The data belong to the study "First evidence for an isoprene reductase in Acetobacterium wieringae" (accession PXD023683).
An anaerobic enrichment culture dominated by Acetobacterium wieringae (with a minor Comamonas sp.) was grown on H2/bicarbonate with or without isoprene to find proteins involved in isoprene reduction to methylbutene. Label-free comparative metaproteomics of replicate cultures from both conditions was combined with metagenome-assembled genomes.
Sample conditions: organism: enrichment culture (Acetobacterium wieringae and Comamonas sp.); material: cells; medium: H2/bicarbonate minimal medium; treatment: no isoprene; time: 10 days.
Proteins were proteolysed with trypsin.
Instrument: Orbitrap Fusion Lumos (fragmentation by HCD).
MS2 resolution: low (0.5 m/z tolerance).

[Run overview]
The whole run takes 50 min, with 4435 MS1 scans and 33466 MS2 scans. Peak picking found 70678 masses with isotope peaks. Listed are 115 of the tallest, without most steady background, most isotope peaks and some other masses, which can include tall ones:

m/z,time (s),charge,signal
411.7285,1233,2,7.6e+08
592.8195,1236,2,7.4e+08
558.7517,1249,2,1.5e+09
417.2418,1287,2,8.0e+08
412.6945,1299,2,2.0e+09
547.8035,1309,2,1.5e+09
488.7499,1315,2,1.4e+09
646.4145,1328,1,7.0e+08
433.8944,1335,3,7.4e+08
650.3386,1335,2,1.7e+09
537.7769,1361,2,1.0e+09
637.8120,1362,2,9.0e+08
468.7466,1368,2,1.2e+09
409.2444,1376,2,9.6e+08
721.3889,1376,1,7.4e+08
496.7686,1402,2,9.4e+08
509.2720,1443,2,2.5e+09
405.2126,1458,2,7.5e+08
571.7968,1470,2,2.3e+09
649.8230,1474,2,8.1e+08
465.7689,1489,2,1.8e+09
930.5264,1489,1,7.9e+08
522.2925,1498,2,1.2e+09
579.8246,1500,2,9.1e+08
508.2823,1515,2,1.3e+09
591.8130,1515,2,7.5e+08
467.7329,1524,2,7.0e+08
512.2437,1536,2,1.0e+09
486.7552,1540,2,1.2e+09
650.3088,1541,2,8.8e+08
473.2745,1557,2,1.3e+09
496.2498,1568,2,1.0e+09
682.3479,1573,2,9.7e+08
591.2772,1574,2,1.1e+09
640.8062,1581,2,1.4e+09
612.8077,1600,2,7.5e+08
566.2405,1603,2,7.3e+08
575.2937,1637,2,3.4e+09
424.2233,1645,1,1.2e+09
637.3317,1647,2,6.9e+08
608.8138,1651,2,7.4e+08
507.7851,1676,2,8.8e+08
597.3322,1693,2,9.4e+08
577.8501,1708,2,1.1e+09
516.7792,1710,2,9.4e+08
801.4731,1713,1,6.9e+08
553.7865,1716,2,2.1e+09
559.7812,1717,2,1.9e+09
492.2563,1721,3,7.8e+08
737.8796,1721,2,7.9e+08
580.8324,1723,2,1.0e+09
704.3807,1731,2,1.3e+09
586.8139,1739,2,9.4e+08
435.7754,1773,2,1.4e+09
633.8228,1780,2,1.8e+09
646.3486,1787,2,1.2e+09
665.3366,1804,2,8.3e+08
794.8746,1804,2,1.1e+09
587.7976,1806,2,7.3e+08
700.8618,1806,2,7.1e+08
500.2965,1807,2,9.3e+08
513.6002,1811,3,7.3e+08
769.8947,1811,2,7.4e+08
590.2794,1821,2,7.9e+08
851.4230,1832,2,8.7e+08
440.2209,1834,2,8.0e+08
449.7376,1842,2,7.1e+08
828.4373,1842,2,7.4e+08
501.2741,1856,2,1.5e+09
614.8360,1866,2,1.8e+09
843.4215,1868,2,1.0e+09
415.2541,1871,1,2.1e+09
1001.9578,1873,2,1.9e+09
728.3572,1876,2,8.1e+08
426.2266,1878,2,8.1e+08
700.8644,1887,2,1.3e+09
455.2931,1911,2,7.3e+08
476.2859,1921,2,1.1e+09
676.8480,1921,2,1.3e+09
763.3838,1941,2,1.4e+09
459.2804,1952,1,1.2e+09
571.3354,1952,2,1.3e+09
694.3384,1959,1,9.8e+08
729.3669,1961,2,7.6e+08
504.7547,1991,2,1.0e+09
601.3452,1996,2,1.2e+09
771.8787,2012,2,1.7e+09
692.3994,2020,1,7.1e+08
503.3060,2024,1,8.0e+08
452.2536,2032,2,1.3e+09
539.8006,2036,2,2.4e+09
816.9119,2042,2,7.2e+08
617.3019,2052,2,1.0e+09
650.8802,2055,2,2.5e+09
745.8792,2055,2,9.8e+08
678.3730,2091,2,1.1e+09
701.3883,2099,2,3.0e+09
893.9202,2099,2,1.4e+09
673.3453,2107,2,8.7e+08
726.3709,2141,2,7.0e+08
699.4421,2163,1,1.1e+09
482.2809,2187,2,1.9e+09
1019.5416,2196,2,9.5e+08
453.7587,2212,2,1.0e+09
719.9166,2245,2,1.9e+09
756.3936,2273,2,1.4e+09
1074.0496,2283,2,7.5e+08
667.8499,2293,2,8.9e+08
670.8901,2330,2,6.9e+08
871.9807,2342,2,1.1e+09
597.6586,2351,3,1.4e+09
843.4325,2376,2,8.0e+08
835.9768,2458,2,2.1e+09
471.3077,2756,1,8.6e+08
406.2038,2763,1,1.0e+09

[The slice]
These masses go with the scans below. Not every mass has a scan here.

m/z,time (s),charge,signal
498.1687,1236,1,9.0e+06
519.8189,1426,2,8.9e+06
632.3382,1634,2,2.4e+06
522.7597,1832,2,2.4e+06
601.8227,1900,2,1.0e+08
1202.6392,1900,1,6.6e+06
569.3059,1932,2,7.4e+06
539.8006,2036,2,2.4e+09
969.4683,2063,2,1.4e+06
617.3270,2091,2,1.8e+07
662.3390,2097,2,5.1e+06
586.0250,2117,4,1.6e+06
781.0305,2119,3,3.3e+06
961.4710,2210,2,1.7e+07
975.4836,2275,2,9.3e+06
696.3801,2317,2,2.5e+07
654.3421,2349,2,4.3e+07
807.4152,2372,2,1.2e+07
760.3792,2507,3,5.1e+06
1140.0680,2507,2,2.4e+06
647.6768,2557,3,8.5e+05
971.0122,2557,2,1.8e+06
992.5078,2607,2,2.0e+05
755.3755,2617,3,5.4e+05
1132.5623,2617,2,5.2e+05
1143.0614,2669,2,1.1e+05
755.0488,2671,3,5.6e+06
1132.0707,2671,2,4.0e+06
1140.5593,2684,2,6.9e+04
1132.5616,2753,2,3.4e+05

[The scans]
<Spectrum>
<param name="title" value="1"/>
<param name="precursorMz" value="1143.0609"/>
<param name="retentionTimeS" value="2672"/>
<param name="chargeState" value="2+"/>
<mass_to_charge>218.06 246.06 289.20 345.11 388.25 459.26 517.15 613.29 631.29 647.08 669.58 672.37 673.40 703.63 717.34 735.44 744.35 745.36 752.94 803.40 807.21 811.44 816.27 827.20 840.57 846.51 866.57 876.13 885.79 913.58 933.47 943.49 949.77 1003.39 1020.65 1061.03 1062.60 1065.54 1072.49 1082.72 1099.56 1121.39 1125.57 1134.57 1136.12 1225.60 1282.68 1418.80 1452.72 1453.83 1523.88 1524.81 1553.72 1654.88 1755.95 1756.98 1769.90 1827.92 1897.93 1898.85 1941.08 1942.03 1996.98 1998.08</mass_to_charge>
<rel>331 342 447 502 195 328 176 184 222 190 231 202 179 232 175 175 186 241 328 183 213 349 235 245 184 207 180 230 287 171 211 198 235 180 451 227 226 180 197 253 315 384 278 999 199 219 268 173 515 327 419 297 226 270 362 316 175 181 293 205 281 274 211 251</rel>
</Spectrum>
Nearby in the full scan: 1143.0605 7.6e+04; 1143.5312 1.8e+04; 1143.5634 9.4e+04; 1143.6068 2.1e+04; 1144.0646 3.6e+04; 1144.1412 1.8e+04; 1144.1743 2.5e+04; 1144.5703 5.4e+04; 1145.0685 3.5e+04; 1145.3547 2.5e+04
Assignments: y3 +AAK = 289.20; y4 +V = 388.25; y8 = 846.51; y12 = 1282.68; y14 +GL = 1452.72; y15 +A = 1523.88; y16 +M = 1654.88; y17 +T = 1755.95; y19 +NA = 1941.08; y20²⁺ +V = 1020.65; b2 +NM = 246.06; b3 +V = 345.11; b4 +N = 459.26; b6 +AT = 631.29; b10 = 1003.39; b12 +AE[+21.9819] = 1225.60; b18 = 1897.93; b19 +V = 1996.98; b6-H2O = 613.29; b7-H2O = 744.35; b8-NH3 = 816.27; a2 or y2 = 218.06; b7-NH3 or y7 = 745.36; y14+i = 1453.83; y15+i = 1524.81; y17+i = 1756.98; b18+i = 1898.85; y19+i = 1942.03; b19+i = 1998.08
Best hit: NMVNATMAGLAELTTVEEVAAK with a sodium ion in place of a proton (+21.982 Da) (unlocalised)
Reliability: highly likely

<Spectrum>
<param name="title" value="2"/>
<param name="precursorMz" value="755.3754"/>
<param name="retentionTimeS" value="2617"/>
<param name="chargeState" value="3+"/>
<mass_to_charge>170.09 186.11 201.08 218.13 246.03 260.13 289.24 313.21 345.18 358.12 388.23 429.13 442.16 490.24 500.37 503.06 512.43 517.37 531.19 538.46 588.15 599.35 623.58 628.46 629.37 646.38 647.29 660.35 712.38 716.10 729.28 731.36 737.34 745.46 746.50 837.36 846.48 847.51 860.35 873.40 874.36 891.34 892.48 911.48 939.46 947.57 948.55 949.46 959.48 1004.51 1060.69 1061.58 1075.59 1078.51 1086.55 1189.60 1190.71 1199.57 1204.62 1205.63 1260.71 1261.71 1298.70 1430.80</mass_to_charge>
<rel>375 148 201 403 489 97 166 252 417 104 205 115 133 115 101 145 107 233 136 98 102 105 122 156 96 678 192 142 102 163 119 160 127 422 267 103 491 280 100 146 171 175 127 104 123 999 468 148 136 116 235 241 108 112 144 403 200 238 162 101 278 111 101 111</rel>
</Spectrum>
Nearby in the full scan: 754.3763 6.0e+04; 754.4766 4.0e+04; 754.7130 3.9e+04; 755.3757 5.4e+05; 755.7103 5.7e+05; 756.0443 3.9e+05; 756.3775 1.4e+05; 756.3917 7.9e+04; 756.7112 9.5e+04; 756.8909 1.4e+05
Compared with scan 1, this peptide measures about 21.00 Da lighter. Shared peaks include scan 1's b2, b3, y3, y4 and y8. Shifted by that mass: that scan's b12 to 1204.62.
Assignments: y2 +AK = 218.13; y3 +A = 289.24; y4 +V = 388.23; y5 +E = 517.37; y6 +E = 646.38; y7 +V = 745.46; y8 +T = 846.48; y9 +T = 947.57; y10 +L = 1060.69; y11 +E = 1189.60; y12 +A = 1260.71; y14 +GL = 1430.80; y14²⁺ = 716.10; b2 +NM = 246.03; b3 +V = 345.18; b5 +N[+0.9840]A = 531.19; b9 = 891.34; b10 +L = 1004.51; b11²⁺ +A = 538.46; b12 +E = 1204.62; b4-H2O = 442.16; b9-H2O = 873.40; b9-NH3 or b17²⁺ = 874.36; b11 or y21²⁺ = 1075.59; y6+i = 647.29; y7+i = 746.50; y8+i = 847.51; b9+i = 892.48; y9+i = 948.55; y11+i = 1190.71; b12+i = 1205.63; y12+i = 1261.71
Best hit: NMVN[+0.9840]ATMAGLAELTTVEEVAAK
Reliability: highly likely

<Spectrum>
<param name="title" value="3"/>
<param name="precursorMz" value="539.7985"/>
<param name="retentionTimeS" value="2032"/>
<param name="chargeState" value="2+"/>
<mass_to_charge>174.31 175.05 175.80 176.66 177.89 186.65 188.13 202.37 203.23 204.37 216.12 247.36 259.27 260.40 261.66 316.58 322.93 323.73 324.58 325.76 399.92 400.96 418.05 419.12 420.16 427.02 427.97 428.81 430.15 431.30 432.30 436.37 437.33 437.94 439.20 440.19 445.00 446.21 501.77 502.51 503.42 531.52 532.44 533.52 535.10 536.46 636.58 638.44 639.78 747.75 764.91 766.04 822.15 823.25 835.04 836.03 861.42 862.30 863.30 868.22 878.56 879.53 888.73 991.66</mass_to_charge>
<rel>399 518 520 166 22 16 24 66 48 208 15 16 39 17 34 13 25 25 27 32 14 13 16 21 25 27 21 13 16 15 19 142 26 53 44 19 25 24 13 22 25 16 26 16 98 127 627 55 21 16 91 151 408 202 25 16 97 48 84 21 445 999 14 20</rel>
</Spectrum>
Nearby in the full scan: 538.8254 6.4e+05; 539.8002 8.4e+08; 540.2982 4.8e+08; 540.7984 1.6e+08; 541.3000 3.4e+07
Assignments: no assignments
Best hit: none found

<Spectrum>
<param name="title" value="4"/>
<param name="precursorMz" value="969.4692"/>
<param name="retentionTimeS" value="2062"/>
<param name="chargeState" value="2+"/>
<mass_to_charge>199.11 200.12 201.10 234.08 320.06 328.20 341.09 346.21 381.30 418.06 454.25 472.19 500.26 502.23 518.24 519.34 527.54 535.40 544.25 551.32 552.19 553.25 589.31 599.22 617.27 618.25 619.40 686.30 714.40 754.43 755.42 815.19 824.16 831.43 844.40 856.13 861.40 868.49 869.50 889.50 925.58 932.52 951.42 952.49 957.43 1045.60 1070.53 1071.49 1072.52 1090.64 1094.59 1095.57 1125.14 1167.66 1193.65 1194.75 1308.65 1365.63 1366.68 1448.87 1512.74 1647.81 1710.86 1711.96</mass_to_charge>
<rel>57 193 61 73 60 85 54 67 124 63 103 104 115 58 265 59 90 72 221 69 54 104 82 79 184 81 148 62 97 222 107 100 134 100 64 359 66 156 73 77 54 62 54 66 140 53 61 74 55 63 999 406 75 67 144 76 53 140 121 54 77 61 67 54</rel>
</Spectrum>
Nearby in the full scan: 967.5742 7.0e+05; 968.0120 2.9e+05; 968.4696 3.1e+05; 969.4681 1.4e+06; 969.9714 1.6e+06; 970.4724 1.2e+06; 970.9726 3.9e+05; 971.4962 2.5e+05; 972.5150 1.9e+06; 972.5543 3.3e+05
Assignments: y2 +SK = 234.08; y3 +F = 381.30; y4 +Y = 544.25; y6 +PI = 754.43; y7 +N = 868.49; y9 +PE = 1094.59; y10 +V = 1193.65; y11 +D = 1308.65; y12 +G = 1365.63; y13 +M[+15.9949] = 1512.74; y15 +PT = 1710.86; y15²⁺ = 856.13; b8 = 844.40; b10 +PE = 1070.53; b11-NH3 = 1167.66; a2 = 200.12; y6+i = 755.42; y7+i = 869.50; y9+i = 1095.57; y10+i = 1194.75; y12+i = 1366.68; y15+i = 1711.96
Best hit: NIPTM[+15.9949]GDVPENPIYFSK
Reliability: almost certain

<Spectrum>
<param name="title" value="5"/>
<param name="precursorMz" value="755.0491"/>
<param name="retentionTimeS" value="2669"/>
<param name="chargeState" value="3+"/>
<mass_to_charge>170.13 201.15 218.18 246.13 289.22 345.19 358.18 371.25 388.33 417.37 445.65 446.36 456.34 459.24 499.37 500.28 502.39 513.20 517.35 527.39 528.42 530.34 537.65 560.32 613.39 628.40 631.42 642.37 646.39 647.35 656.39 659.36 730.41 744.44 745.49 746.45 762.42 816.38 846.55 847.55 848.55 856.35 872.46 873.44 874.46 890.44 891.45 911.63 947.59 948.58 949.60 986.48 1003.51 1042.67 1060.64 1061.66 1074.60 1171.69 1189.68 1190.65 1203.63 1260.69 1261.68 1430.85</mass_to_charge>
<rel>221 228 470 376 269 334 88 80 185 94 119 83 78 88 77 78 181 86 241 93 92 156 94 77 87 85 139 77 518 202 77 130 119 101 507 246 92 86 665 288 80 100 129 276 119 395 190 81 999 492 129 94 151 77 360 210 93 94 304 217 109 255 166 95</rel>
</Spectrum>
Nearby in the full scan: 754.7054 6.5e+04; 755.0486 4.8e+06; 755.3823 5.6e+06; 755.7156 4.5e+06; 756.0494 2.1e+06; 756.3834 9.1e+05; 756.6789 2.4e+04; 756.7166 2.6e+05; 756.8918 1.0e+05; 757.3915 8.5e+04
Compared with scan 2, this peptide measures about 0.98 Da lighter. Recurring here: scan 2's y6, y7, y8, y9, y10, y11, y12 and y14.
Assignments: y2 +AK = 218.18; y3 +A = 289.22; y4 +V = 388.33; y5 +E = 517.35; y6 +E = 646.39; y7 +V = 745.49; y8 +T = 846.55; y9 +T = 947.59; y10 +L = 1060.64; y11 +E = 1189.68; y12 +A = 1260.69; y14 +GL = 1430.85; b2 +NM = 246.13; b3 +V = 345.19; b4 +N = 459.24; b5 +A = 530.34; b7 +TM = 762.42; b8²⁺ +A = 417.37; b9 +G = 890.44; b10 +L = 1003.51; b11 +A = 1074.60; b12 +E = 1203.63; y2-NH3 = 201.15; y4-NH3 = 371.25; y5-H2O = 499.37; y5-NH3 = 500.28; y6-H2O = 628.40; y10-H2O = 1042.67; y11-H2O = 1171.69; b5-NH3 = 513.20; b6-H2O = 613.39; b7-H2O = 744.44; b8-NH3 = 816.38; b9-H2O = 872.46; b9-NH3 = 873.44; b10-NH3 = 986.48; b10²⁺ or a5 = 502.39; y6+i = 647.35; y7+i = 746.45; y8+i = 847.55; b9-NH3+i = 874.46; b9+i = 891.45; y9+i = 948.58; y10+i = 1061.66; y11+i = 1190.65; y12+i = 1261.68
Best hit: NMVNATMAGLAELTTVEEVAAK
Reliability: almost certain

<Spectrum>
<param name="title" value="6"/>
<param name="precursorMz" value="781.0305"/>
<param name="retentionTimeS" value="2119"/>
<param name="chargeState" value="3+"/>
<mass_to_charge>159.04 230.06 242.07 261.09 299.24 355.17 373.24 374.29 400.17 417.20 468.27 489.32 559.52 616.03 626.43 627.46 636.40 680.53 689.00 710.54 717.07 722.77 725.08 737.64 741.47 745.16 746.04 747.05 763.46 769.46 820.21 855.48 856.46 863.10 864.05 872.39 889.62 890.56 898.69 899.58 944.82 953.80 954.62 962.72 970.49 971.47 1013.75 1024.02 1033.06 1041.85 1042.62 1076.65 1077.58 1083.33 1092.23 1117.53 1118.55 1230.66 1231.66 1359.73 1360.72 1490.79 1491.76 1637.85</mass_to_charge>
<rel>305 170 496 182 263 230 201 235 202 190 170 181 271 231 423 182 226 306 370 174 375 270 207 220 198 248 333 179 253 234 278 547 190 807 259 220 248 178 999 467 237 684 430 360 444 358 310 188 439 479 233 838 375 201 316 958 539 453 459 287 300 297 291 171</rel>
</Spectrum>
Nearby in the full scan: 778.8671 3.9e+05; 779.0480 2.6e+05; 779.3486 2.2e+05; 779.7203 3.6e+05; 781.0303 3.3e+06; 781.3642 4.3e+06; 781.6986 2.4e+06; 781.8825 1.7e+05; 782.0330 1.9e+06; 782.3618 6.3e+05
Assignments: y3 +KVK = 374.29; y4 +D = 489.32; y5 +H = 626.43; y6 +D = 741.47; y7 +N = 855.48; y8 +D = 970.49; y9 +F = 1117.53; y9²⁺ = 559.52; y10 +L = 1230.66; y10²⁺ = 616.03; y11 +E = 1359.73; y11²⁺ = 680.53; y12 +M = 1490.79; y12²⁺ = 746.04; y13 +F = 1637.85; y14²⁺ +S = 863.10; y15²⁺ +A = 898.69; y16²⁺ +Q = 962.72; y18²⁺ +GT = 1041.85; y19²⁺ +T = 1092.23; b2 +GT = 159.04; y15-H2O²⁺ = 889.62; b4-H2O = 299.24; b5-H2O = 400.17; y5+i = 627.46; y7+i = 856.46; y9+i = 1118.55; y11+i = 1360.72; y12+i = 1491.76
Best hit: GTTGTQASFMELFDNDHDKVK
Reliability: almost certain

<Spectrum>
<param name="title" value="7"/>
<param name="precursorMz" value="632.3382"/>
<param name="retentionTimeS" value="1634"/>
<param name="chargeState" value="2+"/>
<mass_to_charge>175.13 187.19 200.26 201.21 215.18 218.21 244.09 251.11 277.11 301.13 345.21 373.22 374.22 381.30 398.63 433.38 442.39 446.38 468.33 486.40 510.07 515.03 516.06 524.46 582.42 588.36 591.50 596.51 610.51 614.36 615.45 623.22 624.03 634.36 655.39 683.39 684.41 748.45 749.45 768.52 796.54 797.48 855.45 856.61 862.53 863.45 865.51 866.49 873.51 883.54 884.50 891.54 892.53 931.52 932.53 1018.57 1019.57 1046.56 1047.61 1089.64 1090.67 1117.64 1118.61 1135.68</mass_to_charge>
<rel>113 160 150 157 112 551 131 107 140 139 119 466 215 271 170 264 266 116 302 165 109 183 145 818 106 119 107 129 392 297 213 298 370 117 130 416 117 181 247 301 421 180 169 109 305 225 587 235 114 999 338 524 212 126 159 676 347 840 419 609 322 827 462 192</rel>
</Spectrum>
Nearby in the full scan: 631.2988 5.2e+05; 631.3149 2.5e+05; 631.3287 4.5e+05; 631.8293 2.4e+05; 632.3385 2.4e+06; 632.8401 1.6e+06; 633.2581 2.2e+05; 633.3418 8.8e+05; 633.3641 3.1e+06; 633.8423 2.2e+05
Assignments: y2 +AK = 218.21; y3 +Y = 381.30; y4 +S = 468.33; y9 = 891.54; y9²⁺ = 446.38; y10 +R = 1047.61; y10²⁺ = 524.46; b3 +TDR = 373.22; b7 = 683.39; b8 +L = 796.54; b9 +S = 883.54; b10 +Y = 1046.56; b11 +A = 1117.64; y2-H2O = 200.26; y2-NH3 = 201.21; y9-H2O = 873.51; b9-H2O = 865.51; a3 = 345.21; a7 = 655.39; b9²⁺ or a4 = 442.39; b7+i = 684.41; b8+i = 797.48; b9+i = 884.50; y9+i = 892.53; b11+i = 1118.61
Best hit: TDRPGGVLSYAK
Reliability: almost certain

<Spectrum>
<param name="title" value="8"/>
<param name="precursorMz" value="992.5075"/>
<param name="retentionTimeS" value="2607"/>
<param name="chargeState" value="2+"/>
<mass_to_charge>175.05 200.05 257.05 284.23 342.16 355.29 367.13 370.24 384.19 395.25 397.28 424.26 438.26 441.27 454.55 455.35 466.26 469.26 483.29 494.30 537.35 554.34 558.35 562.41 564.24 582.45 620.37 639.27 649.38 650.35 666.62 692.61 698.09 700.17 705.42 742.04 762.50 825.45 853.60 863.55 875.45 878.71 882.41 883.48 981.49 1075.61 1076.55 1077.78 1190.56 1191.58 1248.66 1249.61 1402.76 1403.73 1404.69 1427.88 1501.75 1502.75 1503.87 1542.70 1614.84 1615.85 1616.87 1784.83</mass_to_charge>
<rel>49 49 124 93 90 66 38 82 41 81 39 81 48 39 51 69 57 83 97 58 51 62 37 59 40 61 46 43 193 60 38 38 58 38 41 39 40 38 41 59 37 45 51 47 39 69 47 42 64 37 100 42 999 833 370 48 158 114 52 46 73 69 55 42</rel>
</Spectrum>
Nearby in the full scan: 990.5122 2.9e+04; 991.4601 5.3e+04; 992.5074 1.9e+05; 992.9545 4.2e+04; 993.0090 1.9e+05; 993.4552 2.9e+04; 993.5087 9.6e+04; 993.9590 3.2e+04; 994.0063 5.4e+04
Assignments: y1 +R = 175.05; y5 = 649.38; y7 +VD = 863.55; y9 +LV = 1075.61; y10 +D = 1190.56; y12 +PD = 1402.76; y13 +V = 1501.75; y14 +L = 1614.84; y16 +GL = 1784.83; b2 +AQ = 200.05; b3 +G = 257.05; b4 +L = 370.24; b5 +L = 483.29; b6 +V = 582.45; b5-NH3 = 466.26; b6-H2O = 564.24; a4 = 342.16; a5 = 455.35; a6 = 554.34; y5+i = 650.35; y9+i = 1076.55; y10+i = 1191.58; y12+i = 1403.73; y13+i = 1502.75; y14+i = 1615.85
Best hit: AQGLLVPDDLVVDMVEDR
Reliability: almost certain

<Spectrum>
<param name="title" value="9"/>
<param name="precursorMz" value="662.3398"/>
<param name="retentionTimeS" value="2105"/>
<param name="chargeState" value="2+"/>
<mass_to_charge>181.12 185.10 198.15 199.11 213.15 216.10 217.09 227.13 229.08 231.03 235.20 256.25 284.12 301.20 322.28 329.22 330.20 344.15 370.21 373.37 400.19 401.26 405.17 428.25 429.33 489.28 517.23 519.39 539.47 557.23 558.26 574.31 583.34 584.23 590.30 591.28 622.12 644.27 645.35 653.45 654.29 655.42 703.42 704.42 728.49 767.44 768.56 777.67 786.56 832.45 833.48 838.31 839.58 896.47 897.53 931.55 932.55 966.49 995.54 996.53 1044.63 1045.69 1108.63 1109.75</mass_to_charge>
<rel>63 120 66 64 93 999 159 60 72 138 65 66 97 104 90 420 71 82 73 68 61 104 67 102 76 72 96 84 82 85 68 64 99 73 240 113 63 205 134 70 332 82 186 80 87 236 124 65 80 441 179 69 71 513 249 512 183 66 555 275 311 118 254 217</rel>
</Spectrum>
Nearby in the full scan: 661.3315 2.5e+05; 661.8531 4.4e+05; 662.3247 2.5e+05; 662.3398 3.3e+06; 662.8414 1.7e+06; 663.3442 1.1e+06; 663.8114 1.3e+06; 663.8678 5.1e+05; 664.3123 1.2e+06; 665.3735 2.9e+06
Assignments: y2 +FR = 322.28; y4 +NM[+15.9949] = 583.34; y5 +A = 654.29; y6 +I = 767.44; y7 +E = 896.47; y8 +V = 995.54; y9 +I = 1108.63; b2 +SQ = 216.10; b3 +I = 329.22; b4 +V = 428.25; b5 +E = 557.23; y8-H2O²⁺ = 489.28; b2-H2O = 198.15; a3 = 301.20; y5+i = 655.42; y6+i = 768.56; y7+i = 897.53; y8+i = 996.53; y9+i = 1109.75
Best hit: SQIVEIANM[+15.9949]FR
Reliability: almost certain

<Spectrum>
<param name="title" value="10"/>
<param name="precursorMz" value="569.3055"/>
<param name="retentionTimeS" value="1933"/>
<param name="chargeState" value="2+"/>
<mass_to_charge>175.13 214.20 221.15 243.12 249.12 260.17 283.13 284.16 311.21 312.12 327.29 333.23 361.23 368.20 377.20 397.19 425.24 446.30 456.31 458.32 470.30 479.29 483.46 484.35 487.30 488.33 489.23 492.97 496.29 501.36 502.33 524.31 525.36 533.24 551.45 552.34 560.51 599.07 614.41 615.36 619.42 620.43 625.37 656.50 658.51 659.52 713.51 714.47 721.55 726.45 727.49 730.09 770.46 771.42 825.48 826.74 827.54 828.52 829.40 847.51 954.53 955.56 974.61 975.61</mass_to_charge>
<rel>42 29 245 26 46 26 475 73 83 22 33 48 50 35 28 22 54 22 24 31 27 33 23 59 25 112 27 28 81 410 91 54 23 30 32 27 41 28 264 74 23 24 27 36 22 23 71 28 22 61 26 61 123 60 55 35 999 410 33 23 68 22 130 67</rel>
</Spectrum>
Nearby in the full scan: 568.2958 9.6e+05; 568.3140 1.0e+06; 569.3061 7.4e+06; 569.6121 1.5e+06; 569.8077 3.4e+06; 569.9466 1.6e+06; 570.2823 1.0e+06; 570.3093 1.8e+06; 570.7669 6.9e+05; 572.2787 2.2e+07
Assignments: y1 +R = 175.13; y4 +PTQ = 501.36; y5 +I = 614.41; y6 +V = 713.51; y7 +G = 770.46; y8 +G = 827.54; y9 +F = 974.61; b2 +YF = 311.21; b3 +G = 368.20; b4 +G = 425.24; b5 +V = 524.31; y4-NH3 = 484.35; b6-H2O = 619.42; a2 = 283.13; a4 = 397.19; a5 = 496.29; y4+i = 502.33; b5+i = 525.36; y5+i = 615.36; y6+i = 714.47; y7+i = 771.42; y8+i = 828.52; y9+i = 975.61
Best hit: YFGGVIPTQR
Reliability: almost certain

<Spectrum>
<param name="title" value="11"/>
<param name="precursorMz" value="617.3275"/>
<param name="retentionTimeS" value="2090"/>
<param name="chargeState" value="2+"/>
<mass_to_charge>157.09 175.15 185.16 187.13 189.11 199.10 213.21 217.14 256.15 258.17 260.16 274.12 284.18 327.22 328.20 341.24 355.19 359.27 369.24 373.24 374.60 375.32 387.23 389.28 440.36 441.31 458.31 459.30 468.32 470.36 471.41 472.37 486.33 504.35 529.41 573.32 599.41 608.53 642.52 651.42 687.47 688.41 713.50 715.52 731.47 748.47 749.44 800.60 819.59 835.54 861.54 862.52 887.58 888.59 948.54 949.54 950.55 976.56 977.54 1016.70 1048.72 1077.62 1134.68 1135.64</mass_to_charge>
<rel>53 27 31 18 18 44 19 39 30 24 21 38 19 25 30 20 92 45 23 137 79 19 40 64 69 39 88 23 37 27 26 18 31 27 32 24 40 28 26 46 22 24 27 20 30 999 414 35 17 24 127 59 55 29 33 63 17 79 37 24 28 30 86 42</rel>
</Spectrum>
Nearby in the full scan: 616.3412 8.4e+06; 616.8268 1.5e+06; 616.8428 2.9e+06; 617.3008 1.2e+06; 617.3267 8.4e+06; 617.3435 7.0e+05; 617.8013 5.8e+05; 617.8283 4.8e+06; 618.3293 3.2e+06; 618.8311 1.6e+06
Assignments: y1 +R = 175.15; y3 +TI = 389.28; y4 +D = 504.35; y5 +F = 651.42; y6 +P = 748.47; y7 +I = 861.54; y8 +D = 976.56; y9 +T = 1077.62; y10 +G = 1134.68; b3 +VGT = 258.17; b4 +D = 373.24; y6-NH3 = 731.47; b4-H2O = 355.19; b5-H2O = 468.32; a5 = 458.31; y6+i = 749.44; y7+i = 862.52; y8+i = 977.54; y10+i = 1135.64
Best hit: VGTDIPFDTIR
Reliability: almost certain

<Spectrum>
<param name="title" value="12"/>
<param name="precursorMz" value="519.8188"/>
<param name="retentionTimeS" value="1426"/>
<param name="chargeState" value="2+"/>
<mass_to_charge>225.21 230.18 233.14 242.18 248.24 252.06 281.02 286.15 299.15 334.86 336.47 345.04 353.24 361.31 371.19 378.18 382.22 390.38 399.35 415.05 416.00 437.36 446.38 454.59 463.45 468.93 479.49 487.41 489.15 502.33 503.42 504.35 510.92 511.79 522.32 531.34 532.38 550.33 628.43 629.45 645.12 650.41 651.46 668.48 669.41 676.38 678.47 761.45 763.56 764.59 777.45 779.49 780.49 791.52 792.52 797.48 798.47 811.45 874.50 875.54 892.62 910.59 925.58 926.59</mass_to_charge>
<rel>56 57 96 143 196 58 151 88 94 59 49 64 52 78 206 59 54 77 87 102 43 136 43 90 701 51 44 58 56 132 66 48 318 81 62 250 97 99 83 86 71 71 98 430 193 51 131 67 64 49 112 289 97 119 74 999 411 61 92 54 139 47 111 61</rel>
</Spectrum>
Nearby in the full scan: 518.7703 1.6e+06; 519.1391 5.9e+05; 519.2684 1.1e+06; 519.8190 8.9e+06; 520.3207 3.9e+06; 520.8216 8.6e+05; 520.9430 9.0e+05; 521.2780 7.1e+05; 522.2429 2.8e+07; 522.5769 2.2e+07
Assignments: y2 +TK = 248.24; y3 +L = 361.31; y5 +GL = 531.34; y6 +H = 668.48; y6²⁺ = 334.86; y7 +E = 797.48; y7²⁺ = 399.35; y8 +K = 925.58; y8²⁺ = 463.45; b2 +LK = 242.18; b3 +E = 371.19; b6 +HGL = 678.47; b7 +L = 791.52; b8 +T = 892.62; y2-H2O = 230.18; y6-NH3 = 651.46; y7-H2O = 779.49; b2-NH3 = 225.21; b3-H2O = 353.24; b8-H2O = 874.50; a7 = 763.56; p-H2O²⁺ = 510.92; y5+i = 532.38; y6+i = 669.41; b7+i = 792.52; y7+i = 798.47; y8+i = 926.59
Best hit: LKEHGLLTK
Reliability: almost certain

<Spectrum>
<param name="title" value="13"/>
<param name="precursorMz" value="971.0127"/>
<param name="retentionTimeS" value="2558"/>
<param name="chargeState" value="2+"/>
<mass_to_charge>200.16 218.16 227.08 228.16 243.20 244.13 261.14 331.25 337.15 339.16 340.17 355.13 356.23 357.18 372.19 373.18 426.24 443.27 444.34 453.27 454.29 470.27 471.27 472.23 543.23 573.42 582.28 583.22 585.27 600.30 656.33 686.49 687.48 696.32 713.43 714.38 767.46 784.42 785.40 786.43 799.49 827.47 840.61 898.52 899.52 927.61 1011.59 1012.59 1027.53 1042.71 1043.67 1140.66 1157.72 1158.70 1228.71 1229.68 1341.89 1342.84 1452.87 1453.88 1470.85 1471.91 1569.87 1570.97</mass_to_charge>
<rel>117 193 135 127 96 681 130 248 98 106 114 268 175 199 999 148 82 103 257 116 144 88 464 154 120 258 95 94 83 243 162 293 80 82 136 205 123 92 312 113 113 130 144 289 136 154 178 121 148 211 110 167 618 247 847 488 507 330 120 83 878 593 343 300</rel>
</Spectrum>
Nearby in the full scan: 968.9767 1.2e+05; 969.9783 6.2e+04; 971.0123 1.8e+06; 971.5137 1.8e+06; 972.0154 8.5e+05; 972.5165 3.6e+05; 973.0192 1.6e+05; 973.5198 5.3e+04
Assignments: y2 +AK = 218.16; y3 +I = 331.25; y4 +I = 444.34; y5 +E = 573.42; y6 +L = 686.49; y7 +I = 799.49; y8 +Q = 927.61; y9 +D = 1042.71; y10 +D = 1157.72; y11 +A = 1228.71; y12 +L = 1341.89; y13 +E = 1470.85; y14 +V = 1569.87; y14²⁺ = 785.40; b2 +DQ = 244.13; b3 +Q = 372.19; b4 +V = 471.27; b5 +E = 600.30; b6 +L = 713.43; b7 +A = 784.42; y2-H2O = 200.16; y4-H2O = 426.24; y10-NH3 = 1140.66; y13-H2O = 1452.87; y15-H2O²⁺ = 840.61; b2-NH3 = 227.08; b3-NH3 = 355.13; b4-H2O = 453.27; b4-NH3 = 454.29; b5-H2O = 582.28; b6-NH3 = 696.32; b7-NH3 = 767.46; a4 = 443.27; b3+i = 373.18; b4+i = 472.23; y6+i = 687.48; y9+i = 1043.67; y10+i = 1158.70; y11+i = 1229.68; y12+i = 1342.84; y13-H2O+i = 1453.88; y13+i = 1471.91; y14+i = 1570.97
Best hit: DQQVELADDQILEIIAK
Reliability: almost certain

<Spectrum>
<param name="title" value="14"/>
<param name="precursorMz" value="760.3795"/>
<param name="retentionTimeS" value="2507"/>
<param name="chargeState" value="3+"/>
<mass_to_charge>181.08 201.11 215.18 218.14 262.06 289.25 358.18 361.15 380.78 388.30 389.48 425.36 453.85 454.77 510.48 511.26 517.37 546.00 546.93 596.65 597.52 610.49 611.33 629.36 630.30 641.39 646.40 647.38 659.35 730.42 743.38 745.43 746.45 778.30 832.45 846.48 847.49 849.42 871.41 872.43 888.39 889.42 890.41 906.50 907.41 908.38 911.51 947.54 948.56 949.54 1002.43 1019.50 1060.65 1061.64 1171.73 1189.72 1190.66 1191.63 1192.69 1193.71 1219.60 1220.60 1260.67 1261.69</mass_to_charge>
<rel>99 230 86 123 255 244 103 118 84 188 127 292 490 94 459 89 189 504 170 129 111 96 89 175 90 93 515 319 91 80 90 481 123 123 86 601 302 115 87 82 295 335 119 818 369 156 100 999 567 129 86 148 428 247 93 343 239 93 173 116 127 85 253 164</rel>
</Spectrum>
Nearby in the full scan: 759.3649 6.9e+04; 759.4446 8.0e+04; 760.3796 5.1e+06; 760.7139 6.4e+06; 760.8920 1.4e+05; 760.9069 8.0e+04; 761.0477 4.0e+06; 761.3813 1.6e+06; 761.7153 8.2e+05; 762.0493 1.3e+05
Against scan 5, the neutral mass is about 15.99 Da heavier. Shared peaks include that scan's y5, y6, y7, y8, y9, y10, y11 and y12. Moved by the same mass: that scan's b2 to 262.06, b3 to 361.15, b7 to 778.30, b9 to 906.50, b10 to 1019.50.
Assignments: y2 +AK = 218.14; y3 +A = 289.25; y4 +V = 388.30; y5 +E = 517.37; y6 +E = 646.40; y7 +V = 745.43; y8 +T = 846.48; y9 +T = 947.54; y10 +L = 1060.65; y11 +E = 1189.72; y12 +A = 1260.67; b2 +NM[+15.9949] = 262.06; b3 +V = 361.15; b7 = 778.30; b8 +A = 849.42; b9 +G = 906.50; b9²⁺ = 453.85; b10 +L = 1019.50; b10²⁺ = 510.48; b11²⁺ +A = 546.00; b12 +E = 1219.60; b12²⁺ = 610.49; b9-H2O = 888.39; b9-NH3 = 889.42; b6-H2O or y6-NH3 = 629.36; y7+i = 746.45; y8+i = 847.49; b9-NH3+i = 890.41; b9+i = 907.41; y9+i = 948.56; y10+i = 1061.64; y11+i = 1190.66; b12+i = 1220.60; y12+i = 1261.69
Best hit: NM[+15.9949]VNATMAGLAELTTVEEVAAK
Reliability: almost certain

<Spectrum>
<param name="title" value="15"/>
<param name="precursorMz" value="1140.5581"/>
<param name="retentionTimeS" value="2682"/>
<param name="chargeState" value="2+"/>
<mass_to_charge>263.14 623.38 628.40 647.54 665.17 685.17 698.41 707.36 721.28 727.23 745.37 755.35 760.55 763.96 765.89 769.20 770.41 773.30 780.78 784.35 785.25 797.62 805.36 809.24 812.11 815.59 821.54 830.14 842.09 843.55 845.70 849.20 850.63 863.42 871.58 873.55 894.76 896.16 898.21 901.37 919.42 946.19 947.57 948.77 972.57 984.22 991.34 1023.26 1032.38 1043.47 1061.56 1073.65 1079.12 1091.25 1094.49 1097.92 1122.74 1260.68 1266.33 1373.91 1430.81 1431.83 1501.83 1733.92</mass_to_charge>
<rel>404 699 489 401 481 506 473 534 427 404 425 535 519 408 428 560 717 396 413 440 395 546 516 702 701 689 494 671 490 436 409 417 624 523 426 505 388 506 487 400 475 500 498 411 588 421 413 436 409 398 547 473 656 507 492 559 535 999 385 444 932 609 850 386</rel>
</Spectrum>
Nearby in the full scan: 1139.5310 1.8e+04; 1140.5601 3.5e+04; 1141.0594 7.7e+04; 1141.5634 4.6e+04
Compared with scan 14, this peptide measures about 0.98 Da heavier. Recurring here: scan 14's y7, y9 and y12.
Assignments: y7 = 745.37; y9 +TT = 947.57; y12 +AEL = 1260.68; y13 +L = 1373.91; y14 +G = 1430.81; y15 +A = 1501.83; y17 +TM = 1733.92; b2 +N[+0.9840]M[+15.9949] = 263.14; y14+i = 1431.83
Best hit: N[+0.9840]M[+15.9949]VNATMAGLAELTTVEEVAAK
Reliability: about even
Close rivals: NM[+15.9949]VN[+0.9840]ATMAGLAELTTVEEVAAK (less likely)

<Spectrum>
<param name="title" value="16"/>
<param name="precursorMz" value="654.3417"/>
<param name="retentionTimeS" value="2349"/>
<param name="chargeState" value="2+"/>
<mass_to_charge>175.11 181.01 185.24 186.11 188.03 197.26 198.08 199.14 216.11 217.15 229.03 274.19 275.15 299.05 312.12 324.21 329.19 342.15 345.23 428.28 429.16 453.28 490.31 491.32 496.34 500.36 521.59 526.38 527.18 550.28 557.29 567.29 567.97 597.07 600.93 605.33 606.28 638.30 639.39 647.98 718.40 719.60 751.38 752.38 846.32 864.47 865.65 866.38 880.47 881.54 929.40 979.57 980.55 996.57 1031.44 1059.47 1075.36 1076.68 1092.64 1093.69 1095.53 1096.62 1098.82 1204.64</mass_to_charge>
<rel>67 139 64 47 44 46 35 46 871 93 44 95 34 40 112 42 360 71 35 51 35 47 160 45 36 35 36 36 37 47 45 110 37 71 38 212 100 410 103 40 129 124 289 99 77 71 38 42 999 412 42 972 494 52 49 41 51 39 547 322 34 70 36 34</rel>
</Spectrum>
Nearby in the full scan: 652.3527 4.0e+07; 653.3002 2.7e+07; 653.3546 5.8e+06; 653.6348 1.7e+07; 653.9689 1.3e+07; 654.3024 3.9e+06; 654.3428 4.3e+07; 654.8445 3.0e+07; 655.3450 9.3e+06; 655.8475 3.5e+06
Compared with scan 9, this peptide measures about 16.00 Da lighter. The peaks in common include that scan's b2, b3, b4 and b5. Shifted by that mass: scan 9's y4 to 567.29, y5 to 638.30, y6 to 751.38, y7 to 880.47, y8 to 979.57.
Assignments: y1 +R = 175.11; y3 +MF = 453.28; y4 +N = 567.29; y5 +A = 638.30; y6 +I = 751.38; y7 +E = 880.47; y8 +V = 979.57; y8²⁺ = 490.31; y9 +I = 1092.64; b2 +SQ = 216.11; b3 +I = 329.19; b4 +V = 428.28; b5 +E = 557.29; y4-NH3 = 550.28; b2-NH3 = 199.14; b3-NH3 = 312.12; a2 = 188.03; y5+i = 639.39; y6+i = 752.38; y7+i = 881.54; y8+i = 980.55; y9+i = 1093.69
Best hit: SQIVEIANMFR
Reliability: almost certain

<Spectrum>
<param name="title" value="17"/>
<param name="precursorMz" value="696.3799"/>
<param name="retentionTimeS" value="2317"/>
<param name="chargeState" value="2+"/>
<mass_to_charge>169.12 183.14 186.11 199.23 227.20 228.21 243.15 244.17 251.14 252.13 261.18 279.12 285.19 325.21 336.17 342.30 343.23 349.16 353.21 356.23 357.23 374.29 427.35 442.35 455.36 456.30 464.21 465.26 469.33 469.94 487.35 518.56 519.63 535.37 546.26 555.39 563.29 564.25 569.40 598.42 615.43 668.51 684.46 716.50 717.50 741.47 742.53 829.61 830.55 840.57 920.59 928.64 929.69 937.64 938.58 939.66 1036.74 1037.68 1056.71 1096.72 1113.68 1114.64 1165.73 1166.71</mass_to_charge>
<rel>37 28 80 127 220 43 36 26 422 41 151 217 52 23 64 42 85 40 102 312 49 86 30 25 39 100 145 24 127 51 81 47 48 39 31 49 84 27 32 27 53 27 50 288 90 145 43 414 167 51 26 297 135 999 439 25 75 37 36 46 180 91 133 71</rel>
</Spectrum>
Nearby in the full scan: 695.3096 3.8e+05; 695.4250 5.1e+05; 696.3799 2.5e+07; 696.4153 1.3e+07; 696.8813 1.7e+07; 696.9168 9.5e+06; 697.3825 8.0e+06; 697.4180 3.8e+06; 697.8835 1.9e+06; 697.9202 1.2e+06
Assignments: y2 +NK = 261.18; y3 +I = 374.29; y4 +L = 487.35; y5 +Q = 615.43; y6 +T = 716.50; y7 +I = 829.61; y8 +V = 928.64; y9 +Q = 1056.71; y10 +G = 1113.68; b2 +DY = 279.12; b3 +G = 336.17; b4 +Q = 464.21; b5 +V = 563.29; y2-H2O = 243.15; y3-H2O = 356.23; y4-H2O = 469.33; y5-NH3 = 598.42; y10-NH3 = 1096.72; b5-NH3 = 546.26; a2 = 251.14; a5 = 535.37; b4+i = 465.26; b5+i = 564.25; y6+i = 717.50; y7+i = 830.55; y8+i = 929.69
Best hit: DYGQVITQLINK
Reliability: almost certain

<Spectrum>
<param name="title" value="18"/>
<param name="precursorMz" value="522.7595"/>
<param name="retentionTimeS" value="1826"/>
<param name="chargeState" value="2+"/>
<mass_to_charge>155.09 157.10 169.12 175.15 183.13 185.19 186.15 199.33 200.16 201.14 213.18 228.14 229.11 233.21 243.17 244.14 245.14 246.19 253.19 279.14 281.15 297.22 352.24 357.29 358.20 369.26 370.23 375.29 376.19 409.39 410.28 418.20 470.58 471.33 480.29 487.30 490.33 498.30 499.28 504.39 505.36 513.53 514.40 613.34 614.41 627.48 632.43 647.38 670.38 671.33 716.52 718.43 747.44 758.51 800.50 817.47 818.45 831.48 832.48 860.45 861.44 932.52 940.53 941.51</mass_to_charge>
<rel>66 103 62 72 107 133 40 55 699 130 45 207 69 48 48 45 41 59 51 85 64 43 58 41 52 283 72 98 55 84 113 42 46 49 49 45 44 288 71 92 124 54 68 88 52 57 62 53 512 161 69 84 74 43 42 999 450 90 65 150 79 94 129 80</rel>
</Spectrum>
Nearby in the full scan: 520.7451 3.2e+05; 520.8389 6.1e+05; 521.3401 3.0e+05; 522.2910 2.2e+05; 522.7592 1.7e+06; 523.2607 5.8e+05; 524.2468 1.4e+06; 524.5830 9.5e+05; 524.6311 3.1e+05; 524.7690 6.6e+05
Assignments: y1 +R = 175.15; y3 +PP = 369.26; y4 +E = 498.30; y5 +D = 613.34; y6 +G = 670.38; y7 +F = 817.47; y7²⁺ = 409.39; b2 +NL = 228.14; b3 +F = 375.29; y1-H2O = 157.10; y3-NH3 = 352.24; y4-H2O = 480.29; b3-H2O = 357.29; b3-NH3 = 358.20; a2 = 200.16; y3+i = 370.23; y4+i = 499.28; y6+i = 671.33; y7+i = 818.45
Best hit: NLFGDEPPR
Reliability: highly likely

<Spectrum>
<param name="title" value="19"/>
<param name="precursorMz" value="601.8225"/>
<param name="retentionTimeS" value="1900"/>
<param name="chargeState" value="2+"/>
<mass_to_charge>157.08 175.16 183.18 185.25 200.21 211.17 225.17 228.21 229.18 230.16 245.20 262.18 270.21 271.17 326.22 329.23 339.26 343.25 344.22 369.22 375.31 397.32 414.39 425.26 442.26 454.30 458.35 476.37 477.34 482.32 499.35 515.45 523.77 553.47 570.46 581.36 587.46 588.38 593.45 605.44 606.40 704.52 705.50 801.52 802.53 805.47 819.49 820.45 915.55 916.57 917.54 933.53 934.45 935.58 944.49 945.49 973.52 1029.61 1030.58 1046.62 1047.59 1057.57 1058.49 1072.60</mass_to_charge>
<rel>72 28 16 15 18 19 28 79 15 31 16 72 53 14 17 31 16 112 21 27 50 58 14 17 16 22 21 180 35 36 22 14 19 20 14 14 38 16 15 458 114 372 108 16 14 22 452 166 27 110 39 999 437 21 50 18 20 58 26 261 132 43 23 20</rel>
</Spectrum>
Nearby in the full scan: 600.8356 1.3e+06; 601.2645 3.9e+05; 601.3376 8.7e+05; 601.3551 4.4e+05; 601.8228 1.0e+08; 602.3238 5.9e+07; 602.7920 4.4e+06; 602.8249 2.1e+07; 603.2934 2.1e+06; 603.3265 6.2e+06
Assignments: y1 +R = 175.16; y2 +S = 262.18; y3 +I = 375.31; y4 +T = 476.37; y5 +E = 605.44; y6 +V = 704.52; y7 +D = 819.49; y8 +N = 933.53; y9 +I = 1046.62; b3 +GVI = 270.21; b5 +ND = 499.35; y5-H2O = 587.46; y8-H2O = 915.55; y8-NH3 = 916.57; y9-NH3 = 1029.61; b5-NH3 = 482.32; y4+i = 477.34; y5+i = 606.40; y6+i = 705.50; y7+i = 820.45; y8-NH3+i = 917.54; y8+i = 934.45; y9-NH3+i = 1030.58; y9+i = 1047.59
Best hit: GVINDVETISR
Reliability: almost certain

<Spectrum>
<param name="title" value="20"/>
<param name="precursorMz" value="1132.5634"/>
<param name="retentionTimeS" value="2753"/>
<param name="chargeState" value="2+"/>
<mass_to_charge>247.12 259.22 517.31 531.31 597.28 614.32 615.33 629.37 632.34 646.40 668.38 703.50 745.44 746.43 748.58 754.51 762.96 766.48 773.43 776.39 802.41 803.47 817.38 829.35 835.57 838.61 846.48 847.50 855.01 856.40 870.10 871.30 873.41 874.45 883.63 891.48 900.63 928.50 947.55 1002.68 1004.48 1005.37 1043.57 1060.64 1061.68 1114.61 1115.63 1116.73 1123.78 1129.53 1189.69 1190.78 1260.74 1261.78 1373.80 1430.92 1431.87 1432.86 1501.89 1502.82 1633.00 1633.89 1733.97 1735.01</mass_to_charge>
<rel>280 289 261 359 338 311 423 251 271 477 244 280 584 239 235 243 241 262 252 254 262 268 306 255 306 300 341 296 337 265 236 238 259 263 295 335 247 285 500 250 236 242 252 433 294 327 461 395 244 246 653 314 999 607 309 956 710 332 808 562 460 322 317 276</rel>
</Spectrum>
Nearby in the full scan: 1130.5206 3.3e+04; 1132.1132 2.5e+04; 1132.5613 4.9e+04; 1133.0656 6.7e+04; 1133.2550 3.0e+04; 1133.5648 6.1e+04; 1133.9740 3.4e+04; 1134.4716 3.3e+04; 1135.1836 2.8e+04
The same neutral mass as scan 2, at another charge, but 2 min later. A modification may sit on another residue here, which would move the fragments between the two sites. Shared peaks include that scan's y6, y7, y8, y9, y10, y11, y12 and y14.
Assignments: y5 = 517.31; y6 +E = 646.40; y7 +V = 745.44; y8 +T = 846.48; y9 +T = 947.55; y10 +L = 1060.64; y11 +E = 1189.69; y12 +A = 1260.74; y13 +L = 1373.80; y14 +G = 1430.92; y15 +A = 1501.89; y16 +M = 1633.00; y17 +T = 1733.97; b2 +N[+0.9840]M = 247.12; b5 +VNA = 531.31; b6 +T = 632.34; b9 +MAG = 891.48; b10 +L = 1004.48; y6-NH3 = 629.37; y10-NH3 = 1043.57; b6-H2O = 614.32; b6-NH3 = 615.33; b9-H2O = 873.41; b9-NH3 = 874.45; b8-NH3 or y16²⁺ = 817.38; p-H2O²⁺ = 1123.78; y10+i = 1061.68; y11+i = 1190.78; y12+i = 1261.78; y14+i = 1431.87; y15+i = 1502.82; y16+i = 1633.89; y17+i = 1735.01
Best hit: N[+0.9840]MVNATMAGLAELTTVEEVAAK
Reliability: highly likely
Close rivals: NMVN[+0.9840]ATMAGLAELTTVEEVAAK (less likely)

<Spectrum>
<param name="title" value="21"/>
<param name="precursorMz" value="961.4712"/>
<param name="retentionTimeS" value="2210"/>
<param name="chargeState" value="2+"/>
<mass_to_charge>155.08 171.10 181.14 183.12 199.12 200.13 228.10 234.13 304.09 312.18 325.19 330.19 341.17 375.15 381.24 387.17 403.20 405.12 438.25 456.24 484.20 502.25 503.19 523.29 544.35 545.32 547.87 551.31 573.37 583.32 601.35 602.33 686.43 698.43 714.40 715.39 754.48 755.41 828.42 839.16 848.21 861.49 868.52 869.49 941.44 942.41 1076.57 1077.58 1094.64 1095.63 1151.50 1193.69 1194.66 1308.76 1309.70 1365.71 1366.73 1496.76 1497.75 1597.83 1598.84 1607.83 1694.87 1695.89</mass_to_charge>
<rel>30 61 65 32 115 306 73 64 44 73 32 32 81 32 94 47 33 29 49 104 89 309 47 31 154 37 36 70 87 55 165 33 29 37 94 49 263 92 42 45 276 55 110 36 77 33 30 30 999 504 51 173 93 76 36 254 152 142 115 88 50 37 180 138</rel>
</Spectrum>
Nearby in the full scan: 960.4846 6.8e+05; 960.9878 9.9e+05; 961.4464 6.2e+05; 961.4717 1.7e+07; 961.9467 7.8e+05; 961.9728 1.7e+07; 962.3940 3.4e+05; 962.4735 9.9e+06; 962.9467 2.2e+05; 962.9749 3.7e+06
Compared with scan 4, the neutral mass is about 16.00 Da lighter. Recurring here: scan 4's y3, y4, y6, y7, y9, y10, y11 and y12. Moved by the same mass, divided by the ion's charge: scan 4's b8 to 828.42, y13 to 1496.76, y15 to 1694.87, y15²⁺ to 848.21.
Assignments: y2 +SK = 234.13; y3 +F = 381.24; y4 +Y = 544.35; y6 +PI = 754.48; y7 +N = 868.52; y9 +PE = 1094.64; y9²⁺ = 547.87; y10 +V = 1193.69; y11 +D = 1308.76; y12 +G = 1365.71; y13 +M = 1496.76; y14 +T = 1597.83; y15 +P = 1694.87; y15²⁺ = 848.21; b2 +NI = 228.10; b3 +P = 325.19; b8 = 828.42; y9-H2O = 1076.57; b11-NH3 = 1151.50; a2 = 200.13; y4+i = 545.32; y6+i = 755.41; y7+i = 869.49; y9+i = 1095.63; y10+i = 1194.66; y11+i = 1309.70; y12+i = 1366.73; y13+i = 1497.75; y14+i = 1598.84; y15+i = 1695.89
Best hit: NIPTMGDVPENPIYFSK
Reliability: almost certain

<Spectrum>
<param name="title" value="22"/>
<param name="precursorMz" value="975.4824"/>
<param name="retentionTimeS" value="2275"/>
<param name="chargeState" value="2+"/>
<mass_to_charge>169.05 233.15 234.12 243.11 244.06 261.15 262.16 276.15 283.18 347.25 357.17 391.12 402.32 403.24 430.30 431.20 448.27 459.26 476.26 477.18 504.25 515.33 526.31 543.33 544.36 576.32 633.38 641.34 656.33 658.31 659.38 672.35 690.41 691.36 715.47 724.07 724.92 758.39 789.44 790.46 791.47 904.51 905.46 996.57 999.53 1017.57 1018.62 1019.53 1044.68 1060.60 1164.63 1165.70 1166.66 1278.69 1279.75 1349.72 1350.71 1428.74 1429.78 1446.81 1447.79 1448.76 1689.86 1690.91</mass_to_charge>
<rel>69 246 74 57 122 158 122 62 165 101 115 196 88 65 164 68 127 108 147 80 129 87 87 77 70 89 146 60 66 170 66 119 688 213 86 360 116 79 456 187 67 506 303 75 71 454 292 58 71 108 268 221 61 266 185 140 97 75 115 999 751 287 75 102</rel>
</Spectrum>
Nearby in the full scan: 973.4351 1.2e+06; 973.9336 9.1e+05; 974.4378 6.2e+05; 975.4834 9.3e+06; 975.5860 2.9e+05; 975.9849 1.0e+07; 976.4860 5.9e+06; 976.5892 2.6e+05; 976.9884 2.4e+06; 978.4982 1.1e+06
Assignments: y2 +EK = 276.15; y3 +A = 347.25; y4 +T = 448.27; y6 +GA = 576.32; y7 +G = 633.38; y8 +G = 690.41; y9 +V = 789.44; y10 +D = 904.51; y11 +L = 1017.57; y12 +F = 1164.63; y13 +N = 1278.69; y14 +A = 1349.72; y15 +P = 1446.81; y15²⁺ = 724.07; y18 +GGE = 1689.86; b2 +LF = 261.15; b5 +GGE = 504.25; b7 +PA = 672.35; y4-H2O = 430.30; y11-H2O = 999.53; y15-H2O = 1428.74; y15-NH3 = 1429.78; b2-H2O = 243.11; b4-H2O = 357.17; a2 = 233.15; a5 = 476.26; a8 = 758.39; y8+i = 691.36; y9+i = 790.46; y10+i = 905.46; y11+i = 1018.62; y12+i = 1165.70; y13+i = 1279.75; y14+i = 1350.71; y15+i = 1447.79
Best hit: LFGGEPANFLDVGGGATAEK
Reliability: almost certain

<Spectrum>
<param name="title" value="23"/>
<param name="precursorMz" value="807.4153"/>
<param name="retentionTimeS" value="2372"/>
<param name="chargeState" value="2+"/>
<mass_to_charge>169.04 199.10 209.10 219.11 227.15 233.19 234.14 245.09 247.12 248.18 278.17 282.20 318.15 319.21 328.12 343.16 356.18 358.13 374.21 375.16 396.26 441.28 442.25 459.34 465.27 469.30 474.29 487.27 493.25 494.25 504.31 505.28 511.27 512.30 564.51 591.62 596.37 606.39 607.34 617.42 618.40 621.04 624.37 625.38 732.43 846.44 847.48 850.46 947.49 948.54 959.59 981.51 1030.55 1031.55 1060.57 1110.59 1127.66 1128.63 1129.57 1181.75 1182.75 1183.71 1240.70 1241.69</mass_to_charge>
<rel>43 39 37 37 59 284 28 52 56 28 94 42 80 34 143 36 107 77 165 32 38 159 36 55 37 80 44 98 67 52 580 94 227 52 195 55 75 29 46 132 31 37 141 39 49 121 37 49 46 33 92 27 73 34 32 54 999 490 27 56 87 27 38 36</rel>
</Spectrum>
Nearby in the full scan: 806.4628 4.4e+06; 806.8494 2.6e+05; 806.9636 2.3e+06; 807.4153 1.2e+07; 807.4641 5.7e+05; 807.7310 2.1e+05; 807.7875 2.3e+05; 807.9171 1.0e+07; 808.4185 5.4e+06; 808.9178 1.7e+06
Assignments: y2 +MK = 278.17; y4 +PE = 504.31; y5 +I = 617.42; y6 +D = 732.43; y7 +N = 846.44; y8 +I = 959.59; y9 +A = 1030.55; y10 +P = 1127.66; y10²⁺ = 564.51; y11 +I = 1240.70; y11²⁺ = 621.04; b2 +EP = 227.15; b3 +F = 374.21; b4 +I = 487.27; b2-H2O = 209.10; b3-H2O = 356.18; b4-H2O = 469.30; a2 = 199.10; a4 = 459.34; b3+i = 375.16; y4+i = 505.28; y5+i = 618.40; y7+i = 847.48; y9+i = 1031.55; y10+i = 1128.63; y11+i = 1241.69
Best hit: EPFIPAINDIPEMK
Reliability: almost certain

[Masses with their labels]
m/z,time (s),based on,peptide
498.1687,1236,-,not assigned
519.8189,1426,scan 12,LKEHGLLTK
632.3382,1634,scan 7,TDRPGGVLSYAK
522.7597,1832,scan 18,NLFGDEPPR
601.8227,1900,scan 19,GVINDVETISR
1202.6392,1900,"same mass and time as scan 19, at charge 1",GVINDVETISR
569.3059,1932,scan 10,YFGGVIPTQR
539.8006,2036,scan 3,not assigned
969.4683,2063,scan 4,NIPTM[+15.9949]GDVPENPIYFSK
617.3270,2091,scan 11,VGTDIPFDTIR
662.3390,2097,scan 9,SQIVEIANM[+15.9949]FR
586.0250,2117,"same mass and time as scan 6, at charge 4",GTTGTQASFMELFDNDHDKVK
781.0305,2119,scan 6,GTTGTQASFMELFDNDHDKVK
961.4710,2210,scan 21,NIPTMGDVPENPIYFSK
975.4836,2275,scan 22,LFGGEPANFLDVGGGATAEK
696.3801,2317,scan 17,DYGQVITQLINK
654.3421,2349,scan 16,SQIVEIANMFR
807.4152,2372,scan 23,EPFIPAINDIPEMK
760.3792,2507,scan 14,NM[+15.9949]VNATMAGLAELTTVEEVAAK
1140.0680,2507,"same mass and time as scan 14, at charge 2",NM[+15.9949]VNATMAGLAELTTVEEVAAK
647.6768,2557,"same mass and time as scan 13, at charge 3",DQQVELADDQILEIIAK
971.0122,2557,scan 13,DQQVELADDQILEIIAK
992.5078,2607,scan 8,AQGLLVPDDLVVDMVEDR
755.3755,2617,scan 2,NMVN[+0.9840]ATMAGLAELTTVEEVAAK
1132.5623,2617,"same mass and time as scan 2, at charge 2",NMVN[+0.9840]ATMAGLAELTTVEEVAAK
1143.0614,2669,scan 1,"NMVNATMAGLAELTTVEEVAAK and a sodium ion in place of a proton (+21.982 Da), position not fixed by the fragments"
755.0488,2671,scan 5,NMVNATMAGLAELTTVEEVAAK
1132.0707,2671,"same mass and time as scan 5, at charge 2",NMVNATMAGLAELTTVEEVAAK
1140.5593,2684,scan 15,N[+0.9840]M[+15.9949]VNATMAGLAELTTVEEVAAK (uncertain)
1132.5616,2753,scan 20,N[+0.9840]MVNATMAGLAELTTVEEVAAK (site uncertain)